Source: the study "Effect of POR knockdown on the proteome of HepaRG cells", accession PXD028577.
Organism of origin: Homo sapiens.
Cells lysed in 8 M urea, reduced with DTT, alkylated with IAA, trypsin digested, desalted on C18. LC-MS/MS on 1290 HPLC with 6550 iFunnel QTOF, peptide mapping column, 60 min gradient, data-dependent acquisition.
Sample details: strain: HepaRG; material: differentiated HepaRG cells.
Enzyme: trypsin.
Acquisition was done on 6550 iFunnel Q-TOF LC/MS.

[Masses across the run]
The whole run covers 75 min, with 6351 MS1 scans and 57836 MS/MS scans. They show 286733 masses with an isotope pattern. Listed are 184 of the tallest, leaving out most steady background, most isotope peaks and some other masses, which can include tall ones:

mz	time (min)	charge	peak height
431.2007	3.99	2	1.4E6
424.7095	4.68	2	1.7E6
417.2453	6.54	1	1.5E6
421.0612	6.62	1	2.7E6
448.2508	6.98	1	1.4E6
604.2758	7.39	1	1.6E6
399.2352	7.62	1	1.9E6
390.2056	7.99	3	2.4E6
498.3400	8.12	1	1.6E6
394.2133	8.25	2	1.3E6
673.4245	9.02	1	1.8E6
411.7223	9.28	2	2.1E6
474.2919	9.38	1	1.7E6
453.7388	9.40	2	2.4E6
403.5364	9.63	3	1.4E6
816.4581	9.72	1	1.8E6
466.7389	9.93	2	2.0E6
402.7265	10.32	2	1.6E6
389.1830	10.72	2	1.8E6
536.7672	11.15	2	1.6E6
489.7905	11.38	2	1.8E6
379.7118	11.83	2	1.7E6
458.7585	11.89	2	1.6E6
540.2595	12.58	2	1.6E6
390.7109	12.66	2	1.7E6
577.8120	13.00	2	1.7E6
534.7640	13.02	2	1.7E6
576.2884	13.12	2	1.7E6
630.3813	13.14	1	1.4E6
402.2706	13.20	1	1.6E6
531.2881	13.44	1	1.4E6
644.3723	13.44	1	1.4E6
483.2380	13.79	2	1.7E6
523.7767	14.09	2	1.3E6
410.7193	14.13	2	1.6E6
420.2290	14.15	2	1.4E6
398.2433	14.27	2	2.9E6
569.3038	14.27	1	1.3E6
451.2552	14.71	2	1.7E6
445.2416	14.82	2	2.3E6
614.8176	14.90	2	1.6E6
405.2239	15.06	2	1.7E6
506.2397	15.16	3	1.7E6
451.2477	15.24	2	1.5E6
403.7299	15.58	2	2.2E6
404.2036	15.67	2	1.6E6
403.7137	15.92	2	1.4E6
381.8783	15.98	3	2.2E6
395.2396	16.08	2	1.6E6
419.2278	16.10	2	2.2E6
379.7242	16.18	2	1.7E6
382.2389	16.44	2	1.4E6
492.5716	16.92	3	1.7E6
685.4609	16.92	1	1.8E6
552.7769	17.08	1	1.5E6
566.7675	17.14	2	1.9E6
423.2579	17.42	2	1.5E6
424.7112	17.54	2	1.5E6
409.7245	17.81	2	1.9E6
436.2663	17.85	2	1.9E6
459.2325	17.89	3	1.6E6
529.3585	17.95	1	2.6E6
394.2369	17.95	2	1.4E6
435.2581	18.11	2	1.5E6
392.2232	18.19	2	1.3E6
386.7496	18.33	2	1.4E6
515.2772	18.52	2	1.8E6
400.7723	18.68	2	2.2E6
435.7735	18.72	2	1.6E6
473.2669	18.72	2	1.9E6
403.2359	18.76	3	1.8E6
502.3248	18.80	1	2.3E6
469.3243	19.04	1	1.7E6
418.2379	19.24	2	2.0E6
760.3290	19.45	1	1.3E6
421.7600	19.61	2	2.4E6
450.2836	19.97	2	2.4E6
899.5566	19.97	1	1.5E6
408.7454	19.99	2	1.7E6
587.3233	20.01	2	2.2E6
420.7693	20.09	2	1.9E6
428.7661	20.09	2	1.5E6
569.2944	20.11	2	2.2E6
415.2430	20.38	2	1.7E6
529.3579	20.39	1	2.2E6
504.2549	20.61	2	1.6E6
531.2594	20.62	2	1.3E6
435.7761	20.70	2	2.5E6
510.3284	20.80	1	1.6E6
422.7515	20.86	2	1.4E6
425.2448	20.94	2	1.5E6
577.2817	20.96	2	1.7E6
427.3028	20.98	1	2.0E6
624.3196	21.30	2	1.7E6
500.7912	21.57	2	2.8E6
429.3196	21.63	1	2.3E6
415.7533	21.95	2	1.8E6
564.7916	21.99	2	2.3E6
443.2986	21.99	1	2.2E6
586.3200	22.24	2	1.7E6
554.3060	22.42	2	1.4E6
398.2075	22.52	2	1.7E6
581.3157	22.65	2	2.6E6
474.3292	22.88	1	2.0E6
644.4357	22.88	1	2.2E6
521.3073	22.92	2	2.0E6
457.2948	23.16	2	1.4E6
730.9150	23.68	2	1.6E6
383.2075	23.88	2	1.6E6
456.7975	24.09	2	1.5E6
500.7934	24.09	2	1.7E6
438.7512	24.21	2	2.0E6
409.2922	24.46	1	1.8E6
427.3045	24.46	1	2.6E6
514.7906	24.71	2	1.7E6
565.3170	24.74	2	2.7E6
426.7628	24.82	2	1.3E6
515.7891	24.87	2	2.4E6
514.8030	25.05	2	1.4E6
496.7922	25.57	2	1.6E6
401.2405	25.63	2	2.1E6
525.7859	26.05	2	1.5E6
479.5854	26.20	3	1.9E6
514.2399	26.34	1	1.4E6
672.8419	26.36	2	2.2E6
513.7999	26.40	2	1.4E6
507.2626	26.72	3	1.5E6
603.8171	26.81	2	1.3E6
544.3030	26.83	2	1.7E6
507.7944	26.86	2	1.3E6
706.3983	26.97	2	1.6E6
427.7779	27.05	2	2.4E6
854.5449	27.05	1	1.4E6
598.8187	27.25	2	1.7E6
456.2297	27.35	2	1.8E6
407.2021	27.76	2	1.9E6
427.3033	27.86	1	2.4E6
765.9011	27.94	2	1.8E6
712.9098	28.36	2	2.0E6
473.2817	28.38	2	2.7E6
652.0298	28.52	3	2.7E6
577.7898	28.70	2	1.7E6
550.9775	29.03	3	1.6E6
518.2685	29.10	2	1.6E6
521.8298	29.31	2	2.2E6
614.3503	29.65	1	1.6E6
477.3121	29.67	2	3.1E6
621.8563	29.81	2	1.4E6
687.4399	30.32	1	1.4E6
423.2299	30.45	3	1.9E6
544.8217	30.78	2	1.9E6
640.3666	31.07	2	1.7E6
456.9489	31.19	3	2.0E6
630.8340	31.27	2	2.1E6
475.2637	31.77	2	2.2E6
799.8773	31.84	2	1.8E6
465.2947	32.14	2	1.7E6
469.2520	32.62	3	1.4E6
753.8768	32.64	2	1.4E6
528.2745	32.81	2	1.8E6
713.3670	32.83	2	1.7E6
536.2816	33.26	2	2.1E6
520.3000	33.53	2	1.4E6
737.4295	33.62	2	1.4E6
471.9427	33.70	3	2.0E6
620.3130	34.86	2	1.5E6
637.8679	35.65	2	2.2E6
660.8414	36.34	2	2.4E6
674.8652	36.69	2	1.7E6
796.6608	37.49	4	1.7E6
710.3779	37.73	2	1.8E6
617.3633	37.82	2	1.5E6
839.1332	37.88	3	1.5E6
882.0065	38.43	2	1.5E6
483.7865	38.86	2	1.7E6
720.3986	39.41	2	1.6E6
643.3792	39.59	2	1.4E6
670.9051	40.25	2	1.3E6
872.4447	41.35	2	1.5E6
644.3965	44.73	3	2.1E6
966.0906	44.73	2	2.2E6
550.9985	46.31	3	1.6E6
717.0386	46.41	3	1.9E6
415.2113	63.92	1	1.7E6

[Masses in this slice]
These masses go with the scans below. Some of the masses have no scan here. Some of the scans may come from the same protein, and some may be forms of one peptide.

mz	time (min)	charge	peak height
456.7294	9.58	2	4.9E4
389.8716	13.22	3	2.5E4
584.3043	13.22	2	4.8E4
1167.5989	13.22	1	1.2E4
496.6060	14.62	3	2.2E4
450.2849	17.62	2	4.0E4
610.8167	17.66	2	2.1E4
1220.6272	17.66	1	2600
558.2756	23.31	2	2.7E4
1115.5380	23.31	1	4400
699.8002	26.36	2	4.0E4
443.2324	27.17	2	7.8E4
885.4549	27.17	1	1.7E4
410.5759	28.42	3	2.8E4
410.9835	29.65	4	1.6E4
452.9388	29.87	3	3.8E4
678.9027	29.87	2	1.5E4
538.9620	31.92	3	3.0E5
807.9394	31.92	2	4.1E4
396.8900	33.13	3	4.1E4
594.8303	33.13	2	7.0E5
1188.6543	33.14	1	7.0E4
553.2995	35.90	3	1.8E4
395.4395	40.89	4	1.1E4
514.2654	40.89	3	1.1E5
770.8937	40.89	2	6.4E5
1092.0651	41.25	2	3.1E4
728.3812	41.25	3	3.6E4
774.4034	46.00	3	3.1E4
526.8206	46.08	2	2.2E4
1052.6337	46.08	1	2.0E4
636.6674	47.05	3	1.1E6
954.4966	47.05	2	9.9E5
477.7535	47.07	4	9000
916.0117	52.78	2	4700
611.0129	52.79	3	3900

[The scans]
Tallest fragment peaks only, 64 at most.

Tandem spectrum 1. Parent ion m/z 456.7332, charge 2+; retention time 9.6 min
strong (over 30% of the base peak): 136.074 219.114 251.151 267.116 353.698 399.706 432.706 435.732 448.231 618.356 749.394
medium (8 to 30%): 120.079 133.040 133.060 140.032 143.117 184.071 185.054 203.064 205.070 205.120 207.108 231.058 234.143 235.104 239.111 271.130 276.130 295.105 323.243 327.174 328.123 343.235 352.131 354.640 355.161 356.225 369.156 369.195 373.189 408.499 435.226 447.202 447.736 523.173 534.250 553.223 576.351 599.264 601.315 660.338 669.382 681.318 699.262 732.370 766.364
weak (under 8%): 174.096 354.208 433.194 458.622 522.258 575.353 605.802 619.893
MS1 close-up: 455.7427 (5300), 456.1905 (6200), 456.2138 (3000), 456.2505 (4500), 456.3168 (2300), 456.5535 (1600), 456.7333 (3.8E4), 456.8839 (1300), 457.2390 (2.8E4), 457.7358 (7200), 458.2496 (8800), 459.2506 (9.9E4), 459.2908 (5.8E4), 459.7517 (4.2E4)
Fragment ions:
234.143  y2
618.356  y6
749.394  y7
352.131  b3
732.370  y7-NH3
267.116  a2
136.074  Y immonium
Candidate: YMGK(+43.01)GVSK - 80%; YMGKGVSK(+43.01) - 10%
Too few site-determining ions to place the modification firmly.
Source protein: Alpha-enolase (ENO1, P06733)

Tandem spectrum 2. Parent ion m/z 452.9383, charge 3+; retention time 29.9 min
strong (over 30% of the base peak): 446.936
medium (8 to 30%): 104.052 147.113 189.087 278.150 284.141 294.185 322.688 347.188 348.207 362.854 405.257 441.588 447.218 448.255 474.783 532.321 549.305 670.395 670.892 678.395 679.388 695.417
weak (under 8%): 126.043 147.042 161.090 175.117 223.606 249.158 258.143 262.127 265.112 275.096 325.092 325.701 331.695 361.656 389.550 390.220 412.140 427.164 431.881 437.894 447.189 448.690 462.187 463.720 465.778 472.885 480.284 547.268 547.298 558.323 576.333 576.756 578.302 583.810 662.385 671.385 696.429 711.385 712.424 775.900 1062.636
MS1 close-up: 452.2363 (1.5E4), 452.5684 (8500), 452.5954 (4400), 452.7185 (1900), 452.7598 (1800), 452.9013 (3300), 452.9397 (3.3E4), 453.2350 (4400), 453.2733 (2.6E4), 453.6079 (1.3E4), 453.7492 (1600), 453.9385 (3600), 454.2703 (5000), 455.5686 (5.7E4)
Fragment ions:
147.113  y1
278.150  y2
448.255  y4
549.305  y5
662.385  y6
331.695  y6 2+
480.284  y9 2+
558.323  y10 2+
695.417  b6
348.207  b6 2+
322.688  y6-H2O 2+
678.395  b6-NH3
474.783  b9-H2O 2+
1062.636  b10-NH3
446.936  p-H2O 3+
104.052  M immonium
Candidate: QLRPSLITGIMK - 99%
Source protein: Glutathione S-transferase kappa 1 (GSTK1, Q9Y2Q3)

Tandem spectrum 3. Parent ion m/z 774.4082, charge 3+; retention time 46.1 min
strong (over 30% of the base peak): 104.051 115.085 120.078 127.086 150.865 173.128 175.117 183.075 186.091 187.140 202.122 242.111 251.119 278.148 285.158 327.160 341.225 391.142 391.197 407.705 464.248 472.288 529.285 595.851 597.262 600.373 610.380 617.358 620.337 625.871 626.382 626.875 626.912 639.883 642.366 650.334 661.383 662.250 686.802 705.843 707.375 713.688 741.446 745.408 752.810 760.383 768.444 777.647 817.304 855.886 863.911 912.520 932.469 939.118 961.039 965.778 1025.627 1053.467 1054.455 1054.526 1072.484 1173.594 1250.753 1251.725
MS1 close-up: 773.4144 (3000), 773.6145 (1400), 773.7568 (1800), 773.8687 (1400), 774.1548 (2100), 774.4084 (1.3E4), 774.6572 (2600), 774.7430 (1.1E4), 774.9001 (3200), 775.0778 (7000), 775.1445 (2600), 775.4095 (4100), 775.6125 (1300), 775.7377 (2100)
Fragment ions:
175.117  y1
529.285  y4
642.366  y5
741.446  y6
912.520  y7
1025.627  y8
1250.753  y10
625.871  y10 2+
661.383  y11 2+
932.469  b16 2+
617.358  y10-NH3 2+
1053.467  b9-H2O
120.078  F immonium
Candidate: FELSC(+57.02)YSLAPQIK(+43.01)VIAPWR - 40%
Source protein: Argininosuccinate synthase (ASS1, P00966), if the peptide is right

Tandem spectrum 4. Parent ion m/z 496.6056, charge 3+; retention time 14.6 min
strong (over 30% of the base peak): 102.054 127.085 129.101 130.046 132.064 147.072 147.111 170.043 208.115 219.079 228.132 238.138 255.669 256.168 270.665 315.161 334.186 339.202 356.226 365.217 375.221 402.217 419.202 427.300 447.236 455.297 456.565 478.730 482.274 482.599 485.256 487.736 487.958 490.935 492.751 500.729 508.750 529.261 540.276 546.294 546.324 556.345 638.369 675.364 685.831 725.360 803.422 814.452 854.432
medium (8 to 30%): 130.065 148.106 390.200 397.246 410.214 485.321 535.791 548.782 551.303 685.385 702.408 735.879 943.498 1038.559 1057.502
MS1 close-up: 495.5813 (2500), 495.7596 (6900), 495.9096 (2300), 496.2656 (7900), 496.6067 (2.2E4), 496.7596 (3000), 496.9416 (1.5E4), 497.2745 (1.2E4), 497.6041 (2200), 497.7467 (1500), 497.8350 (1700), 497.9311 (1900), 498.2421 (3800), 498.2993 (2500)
Fragment ions:
147.111  y1
375.221  y3
546.324  y4
675.364  y5
803.422  y6
402.217  y6 2+
356.226  b3
455.297  b4
556.345  b5
685.385  b6
129.101  y1-H2O
508.750  y8-NH3 2+
339.202  b3-NH3
334.186  b6-H2O 2+
548.782  b9-NH3 2+
427.300  a4
490.935  p-NH3 3+
529.261  int EK(+43.01)ID
102.054  E immonium
Candidate: KLNVTEQEK(+43.01)IDK - 85%
Source protein: Alpha-enolase (ENO1, P06733)

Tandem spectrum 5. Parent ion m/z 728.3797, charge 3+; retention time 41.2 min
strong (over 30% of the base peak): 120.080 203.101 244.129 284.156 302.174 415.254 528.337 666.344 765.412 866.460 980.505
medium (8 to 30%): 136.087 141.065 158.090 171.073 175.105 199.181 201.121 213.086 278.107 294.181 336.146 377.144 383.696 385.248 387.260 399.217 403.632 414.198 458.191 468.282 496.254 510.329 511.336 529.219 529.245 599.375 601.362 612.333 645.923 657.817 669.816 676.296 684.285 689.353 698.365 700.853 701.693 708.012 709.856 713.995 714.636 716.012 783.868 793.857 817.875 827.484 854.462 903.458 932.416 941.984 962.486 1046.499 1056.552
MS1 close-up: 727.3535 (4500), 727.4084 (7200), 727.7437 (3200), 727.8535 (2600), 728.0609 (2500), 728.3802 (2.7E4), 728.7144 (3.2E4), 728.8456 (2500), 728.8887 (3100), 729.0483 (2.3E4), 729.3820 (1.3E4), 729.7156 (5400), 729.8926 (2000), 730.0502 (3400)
Fragment ions:
666.344  y5
765.412  y6
866.460  y7
980.505  y8
203.101  b2
302.174  b3
415.254  b4
528.337  b5
599.375  b6
827.484  b8
1056.552  b10
962.486  y8-H2O
669.816  y11-H2O 2+
783.868  y13-H2O 2+
284.156  b3-H2O
510.329  b5-H2O
175.105  a2
387.260  a4
201.121  int TV
377.144  int NDF
414.198  int ADIN
458.191  int DIND
120.080  F immonium
Candidate: TTVLLADINDFNTVNEIYK - 99%
Source protein: 2-iminobutanoate/2-iminopropanoate deaminase (RIDA, P52758)

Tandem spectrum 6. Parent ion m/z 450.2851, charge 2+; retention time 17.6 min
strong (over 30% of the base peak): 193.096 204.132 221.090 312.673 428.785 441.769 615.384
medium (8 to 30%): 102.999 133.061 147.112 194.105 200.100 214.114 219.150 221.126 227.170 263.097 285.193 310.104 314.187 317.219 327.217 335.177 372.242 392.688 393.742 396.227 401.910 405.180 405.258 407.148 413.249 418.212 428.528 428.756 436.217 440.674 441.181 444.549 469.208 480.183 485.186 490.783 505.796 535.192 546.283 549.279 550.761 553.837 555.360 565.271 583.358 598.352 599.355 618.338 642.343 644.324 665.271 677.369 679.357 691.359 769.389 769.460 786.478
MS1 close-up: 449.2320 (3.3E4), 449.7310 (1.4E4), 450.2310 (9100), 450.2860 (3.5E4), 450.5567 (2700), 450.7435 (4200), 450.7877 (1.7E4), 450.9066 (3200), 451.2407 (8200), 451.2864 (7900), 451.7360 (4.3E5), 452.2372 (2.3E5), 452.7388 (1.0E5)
Fragment ions:
147.112  y1
317.219  y3
615.384  y6
786.478  y7
393.742  y7 2+
285.193  b2
413.249  b3
583.358  b5
598.352  y6-NH3
769.460  y7-NH3
396.227  b3-NH3
555.360  a5
441.769  p-NH3 2+
Candidate: IK(+43.01)QGLGLK - 65%; (+43.01)-IKQGLGLK - 20%
Too few site-determining ions to place the modification firmly.
Source protein: Argininosuccinate synthase (ASS1, P00966)

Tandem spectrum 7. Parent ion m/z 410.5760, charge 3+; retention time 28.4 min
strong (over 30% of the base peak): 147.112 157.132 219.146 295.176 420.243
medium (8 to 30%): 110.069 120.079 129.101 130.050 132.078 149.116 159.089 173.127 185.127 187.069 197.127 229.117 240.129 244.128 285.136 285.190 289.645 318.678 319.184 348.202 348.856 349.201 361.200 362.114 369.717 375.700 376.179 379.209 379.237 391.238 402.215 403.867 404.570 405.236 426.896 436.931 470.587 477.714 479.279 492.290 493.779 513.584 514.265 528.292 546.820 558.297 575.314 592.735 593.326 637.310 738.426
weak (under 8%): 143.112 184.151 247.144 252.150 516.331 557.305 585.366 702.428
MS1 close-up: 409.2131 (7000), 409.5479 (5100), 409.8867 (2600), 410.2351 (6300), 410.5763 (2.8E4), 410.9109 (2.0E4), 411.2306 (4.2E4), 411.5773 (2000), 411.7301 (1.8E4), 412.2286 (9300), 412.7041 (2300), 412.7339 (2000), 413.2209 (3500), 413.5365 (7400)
Fragment ions:
147.112  y1
391.238  y3
528.292  y4
738.426  y6
369.717  y6 2+
379.209  b3
492.290  b4
295.176  b5 2+
702.428  b6
420.243  b7 2+
493.779  b8 2+
129.101  y1-H2O
361.200  b3-H2O
404.570  p-H2O 3+
348.202  int PIH
110.069  H immonium
120.079  F immonium
Candidate: HLQIPIHFPK - 99%
Source protein: Glutathione S-transferase kappa 1 (GSTK1, Q9Y2Q3)

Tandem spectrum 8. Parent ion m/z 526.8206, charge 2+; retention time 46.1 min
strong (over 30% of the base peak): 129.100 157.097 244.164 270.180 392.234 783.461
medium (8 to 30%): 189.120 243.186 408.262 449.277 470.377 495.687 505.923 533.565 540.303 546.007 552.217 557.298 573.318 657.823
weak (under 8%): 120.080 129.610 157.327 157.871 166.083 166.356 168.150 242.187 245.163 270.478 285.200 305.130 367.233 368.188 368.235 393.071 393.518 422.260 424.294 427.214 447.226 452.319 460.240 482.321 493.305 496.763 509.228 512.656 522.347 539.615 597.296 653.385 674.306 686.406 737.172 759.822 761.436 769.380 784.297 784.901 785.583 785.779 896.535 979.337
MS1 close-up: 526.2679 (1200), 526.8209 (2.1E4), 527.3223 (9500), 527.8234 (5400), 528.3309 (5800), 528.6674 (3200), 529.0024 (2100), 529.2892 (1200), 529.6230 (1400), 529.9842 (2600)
Fragment ions:
244.164  y2
460.240  y4
573.318  y5
686.406  y6
783.461  y7
392.234  y7 2+
896.535  y8
157.097  b1
270.180  b2
367.233  b3
129.100  a1
242.187  a2
427.214  int LTDP
540.303  int PLLTD
Candidate: (+43.01)-IIPLLTDPK - 85%
Source protein: Epoxide hydrolase 1 (EPHX1, P07099)

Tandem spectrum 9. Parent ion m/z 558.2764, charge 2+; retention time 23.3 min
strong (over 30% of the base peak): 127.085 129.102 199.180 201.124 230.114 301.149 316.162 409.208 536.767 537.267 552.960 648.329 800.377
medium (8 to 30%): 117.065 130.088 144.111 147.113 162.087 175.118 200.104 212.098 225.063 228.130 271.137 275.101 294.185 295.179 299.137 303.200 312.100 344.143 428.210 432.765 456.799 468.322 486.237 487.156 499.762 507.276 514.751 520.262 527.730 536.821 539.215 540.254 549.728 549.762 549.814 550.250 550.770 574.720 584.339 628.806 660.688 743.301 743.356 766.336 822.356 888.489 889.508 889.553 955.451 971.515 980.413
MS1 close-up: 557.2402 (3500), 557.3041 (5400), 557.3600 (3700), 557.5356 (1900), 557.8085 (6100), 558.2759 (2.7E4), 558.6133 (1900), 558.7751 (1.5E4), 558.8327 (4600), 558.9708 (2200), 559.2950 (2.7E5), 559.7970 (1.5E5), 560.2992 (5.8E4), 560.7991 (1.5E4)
Fragment ions:
147.113  y1
294.185  y2
409.208  y3
800.377  y6
486.237  y7 2+
514.751  y8 2+
316.162  b3
822.356  b7
129.102  y1-H2O
130.088  y1-NH3
299.137  b3-NH3
117.065  a2
549.762  p-NH3 2+
344.143  int DLD
Candidate: SGK(+43.01)YDLDFK - 85%
Source protein: Alpha-enolase (ENO1, P06733)

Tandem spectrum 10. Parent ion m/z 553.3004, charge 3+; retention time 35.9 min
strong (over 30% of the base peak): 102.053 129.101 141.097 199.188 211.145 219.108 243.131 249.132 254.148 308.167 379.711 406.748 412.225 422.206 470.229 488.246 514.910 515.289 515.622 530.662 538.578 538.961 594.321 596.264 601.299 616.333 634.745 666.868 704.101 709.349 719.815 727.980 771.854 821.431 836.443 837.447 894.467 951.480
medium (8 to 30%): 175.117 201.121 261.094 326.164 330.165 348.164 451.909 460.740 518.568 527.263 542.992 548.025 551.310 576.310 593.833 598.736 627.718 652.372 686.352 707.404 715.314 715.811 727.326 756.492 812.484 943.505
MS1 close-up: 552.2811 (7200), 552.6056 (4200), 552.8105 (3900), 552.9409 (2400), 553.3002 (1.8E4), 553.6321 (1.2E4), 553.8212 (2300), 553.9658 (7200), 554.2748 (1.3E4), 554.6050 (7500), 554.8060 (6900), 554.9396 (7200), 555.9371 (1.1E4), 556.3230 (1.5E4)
Fragment ions:
594.321  y4
707.404  y5
836.443  y6
596.264  b6
709.349  b7
951.480  b9
576.310  y4-H2O
837.447  y6 13C
Candidate: APNTPDILEIEFKK(+43.01) - 20%; APNTPDILEIEFK(+43.01)K - 20%
Too few site-determining ions to place the modification firmly.
Source protein: Argininosuccinate synthase (ASS1, P00966), if the peptide is right

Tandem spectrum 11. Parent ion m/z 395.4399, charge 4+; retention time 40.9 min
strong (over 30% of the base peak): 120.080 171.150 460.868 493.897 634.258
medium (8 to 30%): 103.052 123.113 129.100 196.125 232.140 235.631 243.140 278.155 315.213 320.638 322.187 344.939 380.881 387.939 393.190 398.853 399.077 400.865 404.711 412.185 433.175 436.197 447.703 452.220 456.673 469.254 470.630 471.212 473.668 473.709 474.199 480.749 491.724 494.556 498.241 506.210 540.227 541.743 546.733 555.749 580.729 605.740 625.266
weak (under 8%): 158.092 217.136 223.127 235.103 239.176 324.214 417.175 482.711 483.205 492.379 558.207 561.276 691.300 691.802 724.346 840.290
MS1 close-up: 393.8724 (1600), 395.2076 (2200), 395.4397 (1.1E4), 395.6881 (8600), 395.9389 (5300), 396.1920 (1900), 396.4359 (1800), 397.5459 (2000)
Fragment ions:
322.187  y2
469.254  y3
540.227  y9 2+
605.740  y10 2+
634.258  y11 2+
158.092  y1-NH3
452.220  y3-NH3
171.150  a2
120.080  F immonium
Candidate: VVIGMDVAASEFFR plus a potassium ion in place of a proton (+37.956 Da), site not determined - 35%
Source protein: Alpha-enolase (ENO1, P06733), if the peptide is right

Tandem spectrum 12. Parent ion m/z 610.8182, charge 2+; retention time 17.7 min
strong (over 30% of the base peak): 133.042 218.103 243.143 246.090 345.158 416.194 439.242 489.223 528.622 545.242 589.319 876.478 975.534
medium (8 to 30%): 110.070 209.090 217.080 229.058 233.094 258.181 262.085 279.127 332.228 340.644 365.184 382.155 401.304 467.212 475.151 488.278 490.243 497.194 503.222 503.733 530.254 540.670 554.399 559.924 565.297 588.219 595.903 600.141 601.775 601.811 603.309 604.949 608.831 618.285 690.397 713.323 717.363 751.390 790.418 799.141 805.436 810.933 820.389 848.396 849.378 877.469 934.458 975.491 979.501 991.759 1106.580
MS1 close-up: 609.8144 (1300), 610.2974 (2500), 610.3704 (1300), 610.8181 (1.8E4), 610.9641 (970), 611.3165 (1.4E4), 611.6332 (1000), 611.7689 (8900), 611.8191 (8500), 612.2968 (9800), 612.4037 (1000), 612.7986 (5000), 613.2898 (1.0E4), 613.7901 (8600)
Fragment ions:
332.228  y3
805.436  y8
876.478  y9
975.534  y10
488.278  y10 2+
1106.580  y11
246.090  b2
345.158  b3
416.194  b4
503.222  b5
258.181  y2-NH3
601.811  p-H2O 2+
Candidate: (+43.01)-AMVASGSELGKK - 85%
Source protein: Adenylate kinase 2, mitochondrial (AK2, P54819)

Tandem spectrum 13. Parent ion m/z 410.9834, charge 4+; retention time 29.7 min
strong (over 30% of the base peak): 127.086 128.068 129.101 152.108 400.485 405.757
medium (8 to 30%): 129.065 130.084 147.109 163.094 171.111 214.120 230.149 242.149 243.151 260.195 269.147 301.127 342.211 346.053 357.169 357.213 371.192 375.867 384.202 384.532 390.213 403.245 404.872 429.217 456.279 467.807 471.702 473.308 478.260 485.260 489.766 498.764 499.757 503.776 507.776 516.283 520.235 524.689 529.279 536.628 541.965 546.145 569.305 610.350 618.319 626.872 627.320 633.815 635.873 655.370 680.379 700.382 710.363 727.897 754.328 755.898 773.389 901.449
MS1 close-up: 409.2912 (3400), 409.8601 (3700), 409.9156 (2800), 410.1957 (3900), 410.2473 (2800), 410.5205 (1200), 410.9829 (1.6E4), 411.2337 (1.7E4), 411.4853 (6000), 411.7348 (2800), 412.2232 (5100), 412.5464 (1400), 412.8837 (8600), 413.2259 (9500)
Fragment ions:
260.195  y2
473.308  y4
635.873  y10 2+
700.382  y11 2+
171.111  b2
242.149  b3
371.192  b4
390.213  b10 3+
129.101  y1-H2O
456.279  y4-NH3
755.898  y13-NH3 2+
Candidate: IGAEVYHNLK(+43.01)NVIK - 35%
Source protein: Alpha-enolase (ENO1, P06733), if the peptide is right

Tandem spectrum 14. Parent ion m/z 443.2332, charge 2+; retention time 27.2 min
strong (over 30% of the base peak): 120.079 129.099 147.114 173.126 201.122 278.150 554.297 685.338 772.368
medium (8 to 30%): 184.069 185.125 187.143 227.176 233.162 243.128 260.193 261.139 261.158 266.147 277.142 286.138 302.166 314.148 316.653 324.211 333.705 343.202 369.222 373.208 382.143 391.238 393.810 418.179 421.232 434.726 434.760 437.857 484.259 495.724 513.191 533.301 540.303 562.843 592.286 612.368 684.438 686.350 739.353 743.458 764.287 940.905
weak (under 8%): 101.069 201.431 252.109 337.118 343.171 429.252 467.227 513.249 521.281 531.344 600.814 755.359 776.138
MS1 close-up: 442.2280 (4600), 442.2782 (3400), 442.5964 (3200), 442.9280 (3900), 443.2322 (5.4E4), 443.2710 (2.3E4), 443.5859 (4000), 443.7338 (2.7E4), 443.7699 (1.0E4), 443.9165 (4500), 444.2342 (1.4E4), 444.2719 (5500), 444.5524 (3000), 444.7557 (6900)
Fragment ions:
147.114  y1
278.150  y2
391.238  y3
554.297  y4
685.338  y5
343.171  y5 2+
772.368  y6
201.122  b2
739.353  b6
755.359  y6-NH3
314.148  b3-H2O
173.126  a2
434.726  p-NH3 2+
382.143  int SMY
Candidate: LSMYLMK - 99%
Source protein: Sulfide:quinone oxidoreductase, mitochondrial (SQOR, Q9Y6N5)

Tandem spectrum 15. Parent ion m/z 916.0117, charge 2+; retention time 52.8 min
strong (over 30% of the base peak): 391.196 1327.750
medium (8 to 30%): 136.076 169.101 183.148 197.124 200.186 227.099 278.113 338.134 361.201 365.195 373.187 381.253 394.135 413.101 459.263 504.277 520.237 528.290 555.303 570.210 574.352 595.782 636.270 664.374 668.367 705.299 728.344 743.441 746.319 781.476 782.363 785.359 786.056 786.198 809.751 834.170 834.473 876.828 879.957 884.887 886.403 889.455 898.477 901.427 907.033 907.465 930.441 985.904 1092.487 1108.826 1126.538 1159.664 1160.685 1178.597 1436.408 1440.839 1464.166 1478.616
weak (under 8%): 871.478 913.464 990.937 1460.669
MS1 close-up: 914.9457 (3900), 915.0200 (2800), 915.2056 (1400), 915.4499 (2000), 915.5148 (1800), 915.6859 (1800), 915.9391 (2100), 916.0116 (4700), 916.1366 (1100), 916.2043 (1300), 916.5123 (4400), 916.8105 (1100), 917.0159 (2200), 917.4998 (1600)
Fragment ions:
1327.750  y12
664.374  y12 2+
1440.839  y13
834.473  y15 2+
278.113  b2
391.196  b3
504.277  b4
373.187  b3-H2O
136.076  Y immonium
Candidate: YNIIPVLSDILQESVK - 90%
Source protein: V-type proton ATPase subunit H (ATP6V1H, Q9UI12)

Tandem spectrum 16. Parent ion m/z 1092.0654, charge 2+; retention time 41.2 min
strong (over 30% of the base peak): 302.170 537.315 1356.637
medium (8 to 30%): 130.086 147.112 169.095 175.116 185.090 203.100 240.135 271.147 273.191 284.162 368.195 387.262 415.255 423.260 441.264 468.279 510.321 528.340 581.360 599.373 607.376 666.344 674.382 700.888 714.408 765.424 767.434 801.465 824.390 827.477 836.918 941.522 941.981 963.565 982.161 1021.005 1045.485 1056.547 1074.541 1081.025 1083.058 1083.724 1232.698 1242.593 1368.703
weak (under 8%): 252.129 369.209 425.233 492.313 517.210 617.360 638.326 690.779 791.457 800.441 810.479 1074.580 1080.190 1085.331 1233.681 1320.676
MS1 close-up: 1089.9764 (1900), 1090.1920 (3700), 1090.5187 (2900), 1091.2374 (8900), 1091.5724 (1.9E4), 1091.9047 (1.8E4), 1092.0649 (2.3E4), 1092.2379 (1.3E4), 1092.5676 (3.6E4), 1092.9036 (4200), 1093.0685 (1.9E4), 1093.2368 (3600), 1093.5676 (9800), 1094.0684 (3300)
The same neutral mass as scan 5, in a different charge state and at about the same time. Shared peaks include scan 5's b3, b4, b5, b6, b8, b10, y5 and y6.
Fragment ions:
147.112  y1
423.260  y3
666.344  y5
765.424  y6
1242.593  y10
1356.637  y11
203.100  b2
302.170  b3
415.255  b4
528.340  b5
599.373  b6
714.408  b7
827.477  b8
941.522  b9
1056.547  b10
130.086  y1-NH3
185.090  b2-H2O
284.162  b3-H2O
510.321  b5-H2O
581.360  b6-H2O
387.262  a4
1083.058  p-H2O 2+
Candidate: TTVLLADINDFNTVNEIYK - 99%
Source protein: 2-iminobutanoate/2-iminopropanoate deaminase (RIDA, P52758)
Likely interfering peptide: KPAAGLSAAPVPTAPAAGAPLMDFGNDFVPPAPR (3+, m/z 1091.24): y5 537.315, b9 767.434, b11 963.565, b14 1232.698

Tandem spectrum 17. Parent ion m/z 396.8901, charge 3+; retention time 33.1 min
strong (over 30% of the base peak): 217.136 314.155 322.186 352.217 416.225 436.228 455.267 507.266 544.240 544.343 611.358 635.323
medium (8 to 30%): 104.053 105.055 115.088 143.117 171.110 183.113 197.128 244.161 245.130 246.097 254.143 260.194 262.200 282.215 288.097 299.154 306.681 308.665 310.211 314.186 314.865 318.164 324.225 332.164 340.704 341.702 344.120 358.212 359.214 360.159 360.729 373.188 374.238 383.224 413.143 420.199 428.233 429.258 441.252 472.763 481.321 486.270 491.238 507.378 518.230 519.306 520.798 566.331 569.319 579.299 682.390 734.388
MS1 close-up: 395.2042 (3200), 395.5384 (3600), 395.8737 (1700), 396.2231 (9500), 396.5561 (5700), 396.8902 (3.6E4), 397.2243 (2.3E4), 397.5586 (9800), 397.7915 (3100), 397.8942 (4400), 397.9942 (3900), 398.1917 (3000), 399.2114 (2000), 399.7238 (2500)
Fragment ions:
322.186  y2
436.228  y3
507.266  y4
635.323  y6
318.164  y6 2+
734.388  y7
416.225  y8 2+
472.763  y9 2+
245.130  b2
358.212  b3
455.267  b4
611.358  b6
682.390  b7
520.798  y10-NH3 2+
217.136  a2
197.128  int PV
310.211  int LPV
324.225  int ILP
104.053  M immonium
Candidate: MILPVGAANFR - 99%
Source protein: Alpha-enolase (ENO1, P06733)

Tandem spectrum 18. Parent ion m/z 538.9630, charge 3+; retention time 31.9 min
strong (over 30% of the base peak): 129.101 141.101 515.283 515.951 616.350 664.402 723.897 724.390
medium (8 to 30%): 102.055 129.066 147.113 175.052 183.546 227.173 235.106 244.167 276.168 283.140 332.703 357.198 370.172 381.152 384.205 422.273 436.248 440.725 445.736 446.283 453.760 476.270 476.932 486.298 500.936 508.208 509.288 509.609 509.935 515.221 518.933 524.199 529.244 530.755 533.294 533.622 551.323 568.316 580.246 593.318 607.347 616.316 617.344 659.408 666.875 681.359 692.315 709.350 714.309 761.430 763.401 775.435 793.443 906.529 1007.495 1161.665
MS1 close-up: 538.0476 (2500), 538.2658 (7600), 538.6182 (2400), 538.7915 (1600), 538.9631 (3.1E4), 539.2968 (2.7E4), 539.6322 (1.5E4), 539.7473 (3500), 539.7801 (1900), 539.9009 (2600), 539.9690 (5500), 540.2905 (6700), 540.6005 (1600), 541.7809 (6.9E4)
Fragment ions:
147.113  y1
422.273  y3
551.323  y4
276.168  y4 2+
664.402  y5
332.703  y5 2+
793.443  y6
906.529  y7
616.350  y10 2+
666.875  y11 2+
723.897  y12 2+
515.283  y13 3+
283.140  b3
709.350  b7
129.101  y1-H2O
775.435  y6-H2O
607.347  y10-H2O 2+
692.315  b7-NH3
141.101  a2
681.359  a7
533.294  p-NH3 3+
102.055  E immonium
Candidate: APNTPDILEIEFKK - 99%
Source protein: Argininosuccinate synthase (ASS1, P00966)

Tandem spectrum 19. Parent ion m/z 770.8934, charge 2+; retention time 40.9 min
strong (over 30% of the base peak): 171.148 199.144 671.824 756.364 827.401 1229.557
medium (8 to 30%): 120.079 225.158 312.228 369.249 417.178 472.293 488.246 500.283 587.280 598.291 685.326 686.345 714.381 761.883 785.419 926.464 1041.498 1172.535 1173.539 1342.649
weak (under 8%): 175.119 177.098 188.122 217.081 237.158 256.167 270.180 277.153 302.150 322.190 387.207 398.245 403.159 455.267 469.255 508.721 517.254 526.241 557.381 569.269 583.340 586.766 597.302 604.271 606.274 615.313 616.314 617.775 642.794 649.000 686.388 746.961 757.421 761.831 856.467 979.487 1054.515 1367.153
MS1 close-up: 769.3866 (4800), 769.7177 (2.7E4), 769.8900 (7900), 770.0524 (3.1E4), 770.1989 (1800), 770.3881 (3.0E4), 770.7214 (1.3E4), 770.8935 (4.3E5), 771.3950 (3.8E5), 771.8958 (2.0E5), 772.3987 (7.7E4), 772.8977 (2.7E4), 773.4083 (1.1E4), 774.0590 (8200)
Fragment ions:
175.119  y1
322.190  y2
469.255  y3
598.291  y4
685.326  y5
756.364  y6
827.401  y7
926.464  y8
1041.498  y9
1172.535  y10
586.766  y10 2+
1229.557  y11
1342.649  y12
671.824  y12 2+
199.144  b2
312.228  b3
369.249  b4
500.283  b5
615.313  b6
714.381  b7
785.419  b8
856.467  b9
606.274  y11-H2O 2+
597.302  b6-H2O
1054.515  b11-H2O
171.148  a2
472.293  a5
686.388  a7
757.421  a8
761.883  p-H2O 2+
217.081  int SE
270.180  int VIG
302.150  int IGM
417.178  int IGMD
120.079  F immonium
1173.539  y10 13C
Candidate: VVIGMDVAASEFFR - 99%
Source protein: Alpha-enolase (ENO1, P06733)

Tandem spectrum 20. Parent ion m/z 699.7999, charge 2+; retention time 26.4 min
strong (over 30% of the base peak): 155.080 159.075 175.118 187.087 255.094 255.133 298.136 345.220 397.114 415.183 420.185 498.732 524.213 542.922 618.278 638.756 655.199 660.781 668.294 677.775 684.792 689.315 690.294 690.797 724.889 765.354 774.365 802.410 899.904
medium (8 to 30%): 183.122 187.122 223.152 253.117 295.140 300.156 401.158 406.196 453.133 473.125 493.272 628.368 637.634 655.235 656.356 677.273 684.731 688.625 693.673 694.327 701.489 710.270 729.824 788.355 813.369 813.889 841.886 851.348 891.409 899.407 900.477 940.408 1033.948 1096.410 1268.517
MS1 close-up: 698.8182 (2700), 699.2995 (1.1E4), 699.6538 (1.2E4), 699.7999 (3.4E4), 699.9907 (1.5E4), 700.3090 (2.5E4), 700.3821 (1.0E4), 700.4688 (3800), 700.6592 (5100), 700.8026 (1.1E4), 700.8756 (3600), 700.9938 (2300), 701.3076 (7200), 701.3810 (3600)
Fragment ions: none
Candidate: unknown

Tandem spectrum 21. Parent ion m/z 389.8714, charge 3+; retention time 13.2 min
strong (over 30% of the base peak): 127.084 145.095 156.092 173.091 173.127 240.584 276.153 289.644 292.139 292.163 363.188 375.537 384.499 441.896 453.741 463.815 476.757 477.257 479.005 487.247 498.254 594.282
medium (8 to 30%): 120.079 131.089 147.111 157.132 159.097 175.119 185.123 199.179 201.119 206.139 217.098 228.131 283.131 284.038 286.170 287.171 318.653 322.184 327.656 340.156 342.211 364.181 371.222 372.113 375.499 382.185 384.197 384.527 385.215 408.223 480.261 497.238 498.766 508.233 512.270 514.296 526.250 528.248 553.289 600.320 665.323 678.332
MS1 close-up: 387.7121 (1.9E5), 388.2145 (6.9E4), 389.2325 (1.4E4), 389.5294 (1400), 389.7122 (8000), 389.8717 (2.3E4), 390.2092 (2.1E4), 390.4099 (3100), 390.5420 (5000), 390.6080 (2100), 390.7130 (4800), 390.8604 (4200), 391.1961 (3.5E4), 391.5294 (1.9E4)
Fragment ions:
147.111  y1
363.188  y3
526.250  y4
292.139  y5 2+
327.656  y6 2+
498.254  y9 2+
173.091  b2
286.170  b3
514.296  b5
453.741  b9 2+
508.233  y4-H2O
283.131  y5-H2O 2+
318.653  y6-H2O 2+
145.095  a2
384.197  p-NH3 3+
342.211  int IGK(+43.01)
Candidate: TAIGK(+43.01)AGYTDK - 85%
Source protein: Alpha-enolase (ENO1, P06733)

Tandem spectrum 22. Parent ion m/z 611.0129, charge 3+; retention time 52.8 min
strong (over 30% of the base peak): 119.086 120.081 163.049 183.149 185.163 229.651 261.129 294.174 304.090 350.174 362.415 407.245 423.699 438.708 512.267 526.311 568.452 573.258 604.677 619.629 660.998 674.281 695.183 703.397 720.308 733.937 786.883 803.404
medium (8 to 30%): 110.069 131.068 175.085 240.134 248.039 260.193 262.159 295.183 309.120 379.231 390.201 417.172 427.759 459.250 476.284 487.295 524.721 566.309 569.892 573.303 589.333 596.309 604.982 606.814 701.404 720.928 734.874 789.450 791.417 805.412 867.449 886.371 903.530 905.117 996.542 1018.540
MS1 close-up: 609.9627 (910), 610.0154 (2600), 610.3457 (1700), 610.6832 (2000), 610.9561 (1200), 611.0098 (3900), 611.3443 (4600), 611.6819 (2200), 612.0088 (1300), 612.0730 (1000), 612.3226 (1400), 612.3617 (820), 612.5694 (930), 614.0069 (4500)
Fragment ions:
703.397  y6
1018.540  y9
566.309  y10 2+
720.928  y13 2+
Candidate: YNIIPVLSDILQESVK - 90%
Source protein: V-type proton ATPase subunit H (ATP6V1H, Q9UI12)

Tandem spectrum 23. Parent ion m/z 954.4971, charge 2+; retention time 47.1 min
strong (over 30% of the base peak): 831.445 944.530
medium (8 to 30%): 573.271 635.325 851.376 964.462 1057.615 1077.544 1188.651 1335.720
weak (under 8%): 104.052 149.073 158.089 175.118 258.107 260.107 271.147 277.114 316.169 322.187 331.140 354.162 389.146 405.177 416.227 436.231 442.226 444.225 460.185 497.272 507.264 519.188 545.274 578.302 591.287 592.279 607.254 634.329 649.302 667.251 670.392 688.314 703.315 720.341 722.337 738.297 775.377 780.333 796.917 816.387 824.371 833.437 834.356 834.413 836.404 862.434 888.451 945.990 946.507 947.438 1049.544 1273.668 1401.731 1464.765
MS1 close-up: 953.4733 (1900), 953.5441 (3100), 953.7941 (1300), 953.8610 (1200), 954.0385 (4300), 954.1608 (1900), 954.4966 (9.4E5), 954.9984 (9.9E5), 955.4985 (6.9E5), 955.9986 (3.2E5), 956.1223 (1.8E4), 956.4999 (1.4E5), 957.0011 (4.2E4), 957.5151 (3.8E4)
Relative to scan 17, this peptide measures about 719.33 Da heavier. The peaks in common include that scan's y2, y3, y4, y6 and y8 2+. Moved by the same mass: scan 17's b2 to 964.462 (b8 here), b3 to 1077.544 (b9 here), b7 to 1401.731 (b13 here).
Fragment ions:
175.118  y1
322.187  y2
436.231  y3
507.264  y4
578.302  y5
635.325  y6
831.445  y8
416.227  y8 2+
944.530  y9
1057.615  y10
1188.651  y11
1335.720  y12
1464.765  y13
796.917  y14 2+
862.434  y15 2+
316.169  b3
444.225  b4
573.271  b5
720.341  b6
851.376  b7
964.462  b8
1077.544  b9
1273.668  b11
1401.731  b13
703.315  b6-NH3
834.356  b7-NH3
947.438  b8-NH3
545.274  a5
1049.544  a9
945.990  p-NH3 2+
258.107  int QE
260.107  int MQ
331.140  int AMQ
389.146  int MQE
405.177  int QEF
460.185  int AMQE
104.052  M immonium
Candidate: LAMQEFMILPVGAANFR - 99%
Source protein: Alpha-enolase (ENO1, P06733)

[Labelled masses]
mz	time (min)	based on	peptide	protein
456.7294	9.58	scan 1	YMGK(+43.01)GVSK (site uncertain)	ENO1
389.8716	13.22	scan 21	TAIGK(+43.01)AGYTDK	ENO1
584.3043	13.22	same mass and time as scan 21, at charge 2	TAIGK(+43.01)AGYTDK	ENO1
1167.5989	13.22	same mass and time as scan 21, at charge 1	TAIGK(+43.01)AGYTDK	ENO1
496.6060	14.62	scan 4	KLNVTEQEK(+43.01)IDK	ENO1
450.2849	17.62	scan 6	IK(+43.01)QGLGLK (site uncertain)	ASS1
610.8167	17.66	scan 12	(+43.01)-AMVASGSELGKK	AK2
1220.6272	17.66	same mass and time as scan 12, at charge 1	(+43.01)-AMVASGSELGKK	AK2
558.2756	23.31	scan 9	SGK(+43.01)YDLDFK	ENO1
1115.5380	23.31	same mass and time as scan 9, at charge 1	SGK(+43.01)YDLDFK	ENO1
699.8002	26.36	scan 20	unassigned	-
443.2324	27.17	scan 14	LSMYLMK	SQOR
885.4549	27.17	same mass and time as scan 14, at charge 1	LSMYLMK	SQOR
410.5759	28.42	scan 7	HLQIPIHFPK	GSTK1
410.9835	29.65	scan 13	IGAEVYHNLK(+43.01)NVIK (only a guess)	ENO1, if the peptide is right
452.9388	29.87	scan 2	QLRPSLITGIMK	GSTK1
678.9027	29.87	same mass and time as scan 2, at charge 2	QLRPSLITGIMK	GSTK1
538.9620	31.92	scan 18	APNTPDILEIEFKK	ASS1
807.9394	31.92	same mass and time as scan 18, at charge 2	APNTPDILEIEFKK	ASS1
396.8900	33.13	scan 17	MILPVGAANFR	ENO1
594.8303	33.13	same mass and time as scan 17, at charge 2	MILPVGAANFR	ENO1
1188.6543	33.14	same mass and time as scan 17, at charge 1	MILPVGAANFR	ENO1
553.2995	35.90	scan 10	APNTPDILEIEFKK(+43.01) (only a guess)	ASS1, if the peptide is right
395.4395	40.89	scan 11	VVIGMDVAASEFFR, carrying a potassium ion in place of a proton (+37.956 Da) at an undetermined site (only a guess)	ENO1, if the peptide is right
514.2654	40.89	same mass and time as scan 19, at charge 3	VVIGMDVAASEFFR	ENO1
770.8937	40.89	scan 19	VVIGMDVAASEFFR	ENO1
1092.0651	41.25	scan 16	TTVLLADINDFNTVNEIYK	RIDA
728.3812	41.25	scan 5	TTVLLADINDFNTVNEIYK	RIDA
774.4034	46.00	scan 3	FELSC(+57.02)YSLAPQIK(+43.01)VIAPWR (only a guess)	ASS1, if the peptide is right
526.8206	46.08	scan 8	(+43.01)-IIPLLTDPK	EPHX1
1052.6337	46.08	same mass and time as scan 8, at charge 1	(+43.01)-IIPLLTDPK	EPHX1
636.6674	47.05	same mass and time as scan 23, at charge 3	LAMQEFMILPVGAANFR	ENO1
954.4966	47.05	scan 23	LAMQEFMILPVGAANFR	ENO1
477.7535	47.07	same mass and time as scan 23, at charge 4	LAMQEFMILPVGAANFR	ENO1
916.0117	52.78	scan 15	YNIIPVLSDILQESVK	ATP6V1H
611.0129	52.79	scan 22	YNIIPVLSDILQESVK	ATP6V1H

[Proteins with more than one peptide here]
- Scans 1, 4, 9, 17, 19, 21 and 23: 7 peptides of Alpha-enolase (ENO1, P06733). These scans cover residues 57-64, 81-92, 163-179 and 229-262 of its 434 residues. Scans 11 and 13 may belong here too.
- Scans 2 and 7: 2 peptides of Glutathione S-transferase kappa 1 (GSTK1, Q9Y2Q3). These scans cover residues 38-49 and 76-85 of its 226 residues.
- Scans 6 and 18: 2 peptides of Argininosuccinate synthase (ASS1, P00966). These scans cover residues 216-229 and 309-316 of its 412 residues. Scans 3 and 10 may belong here too.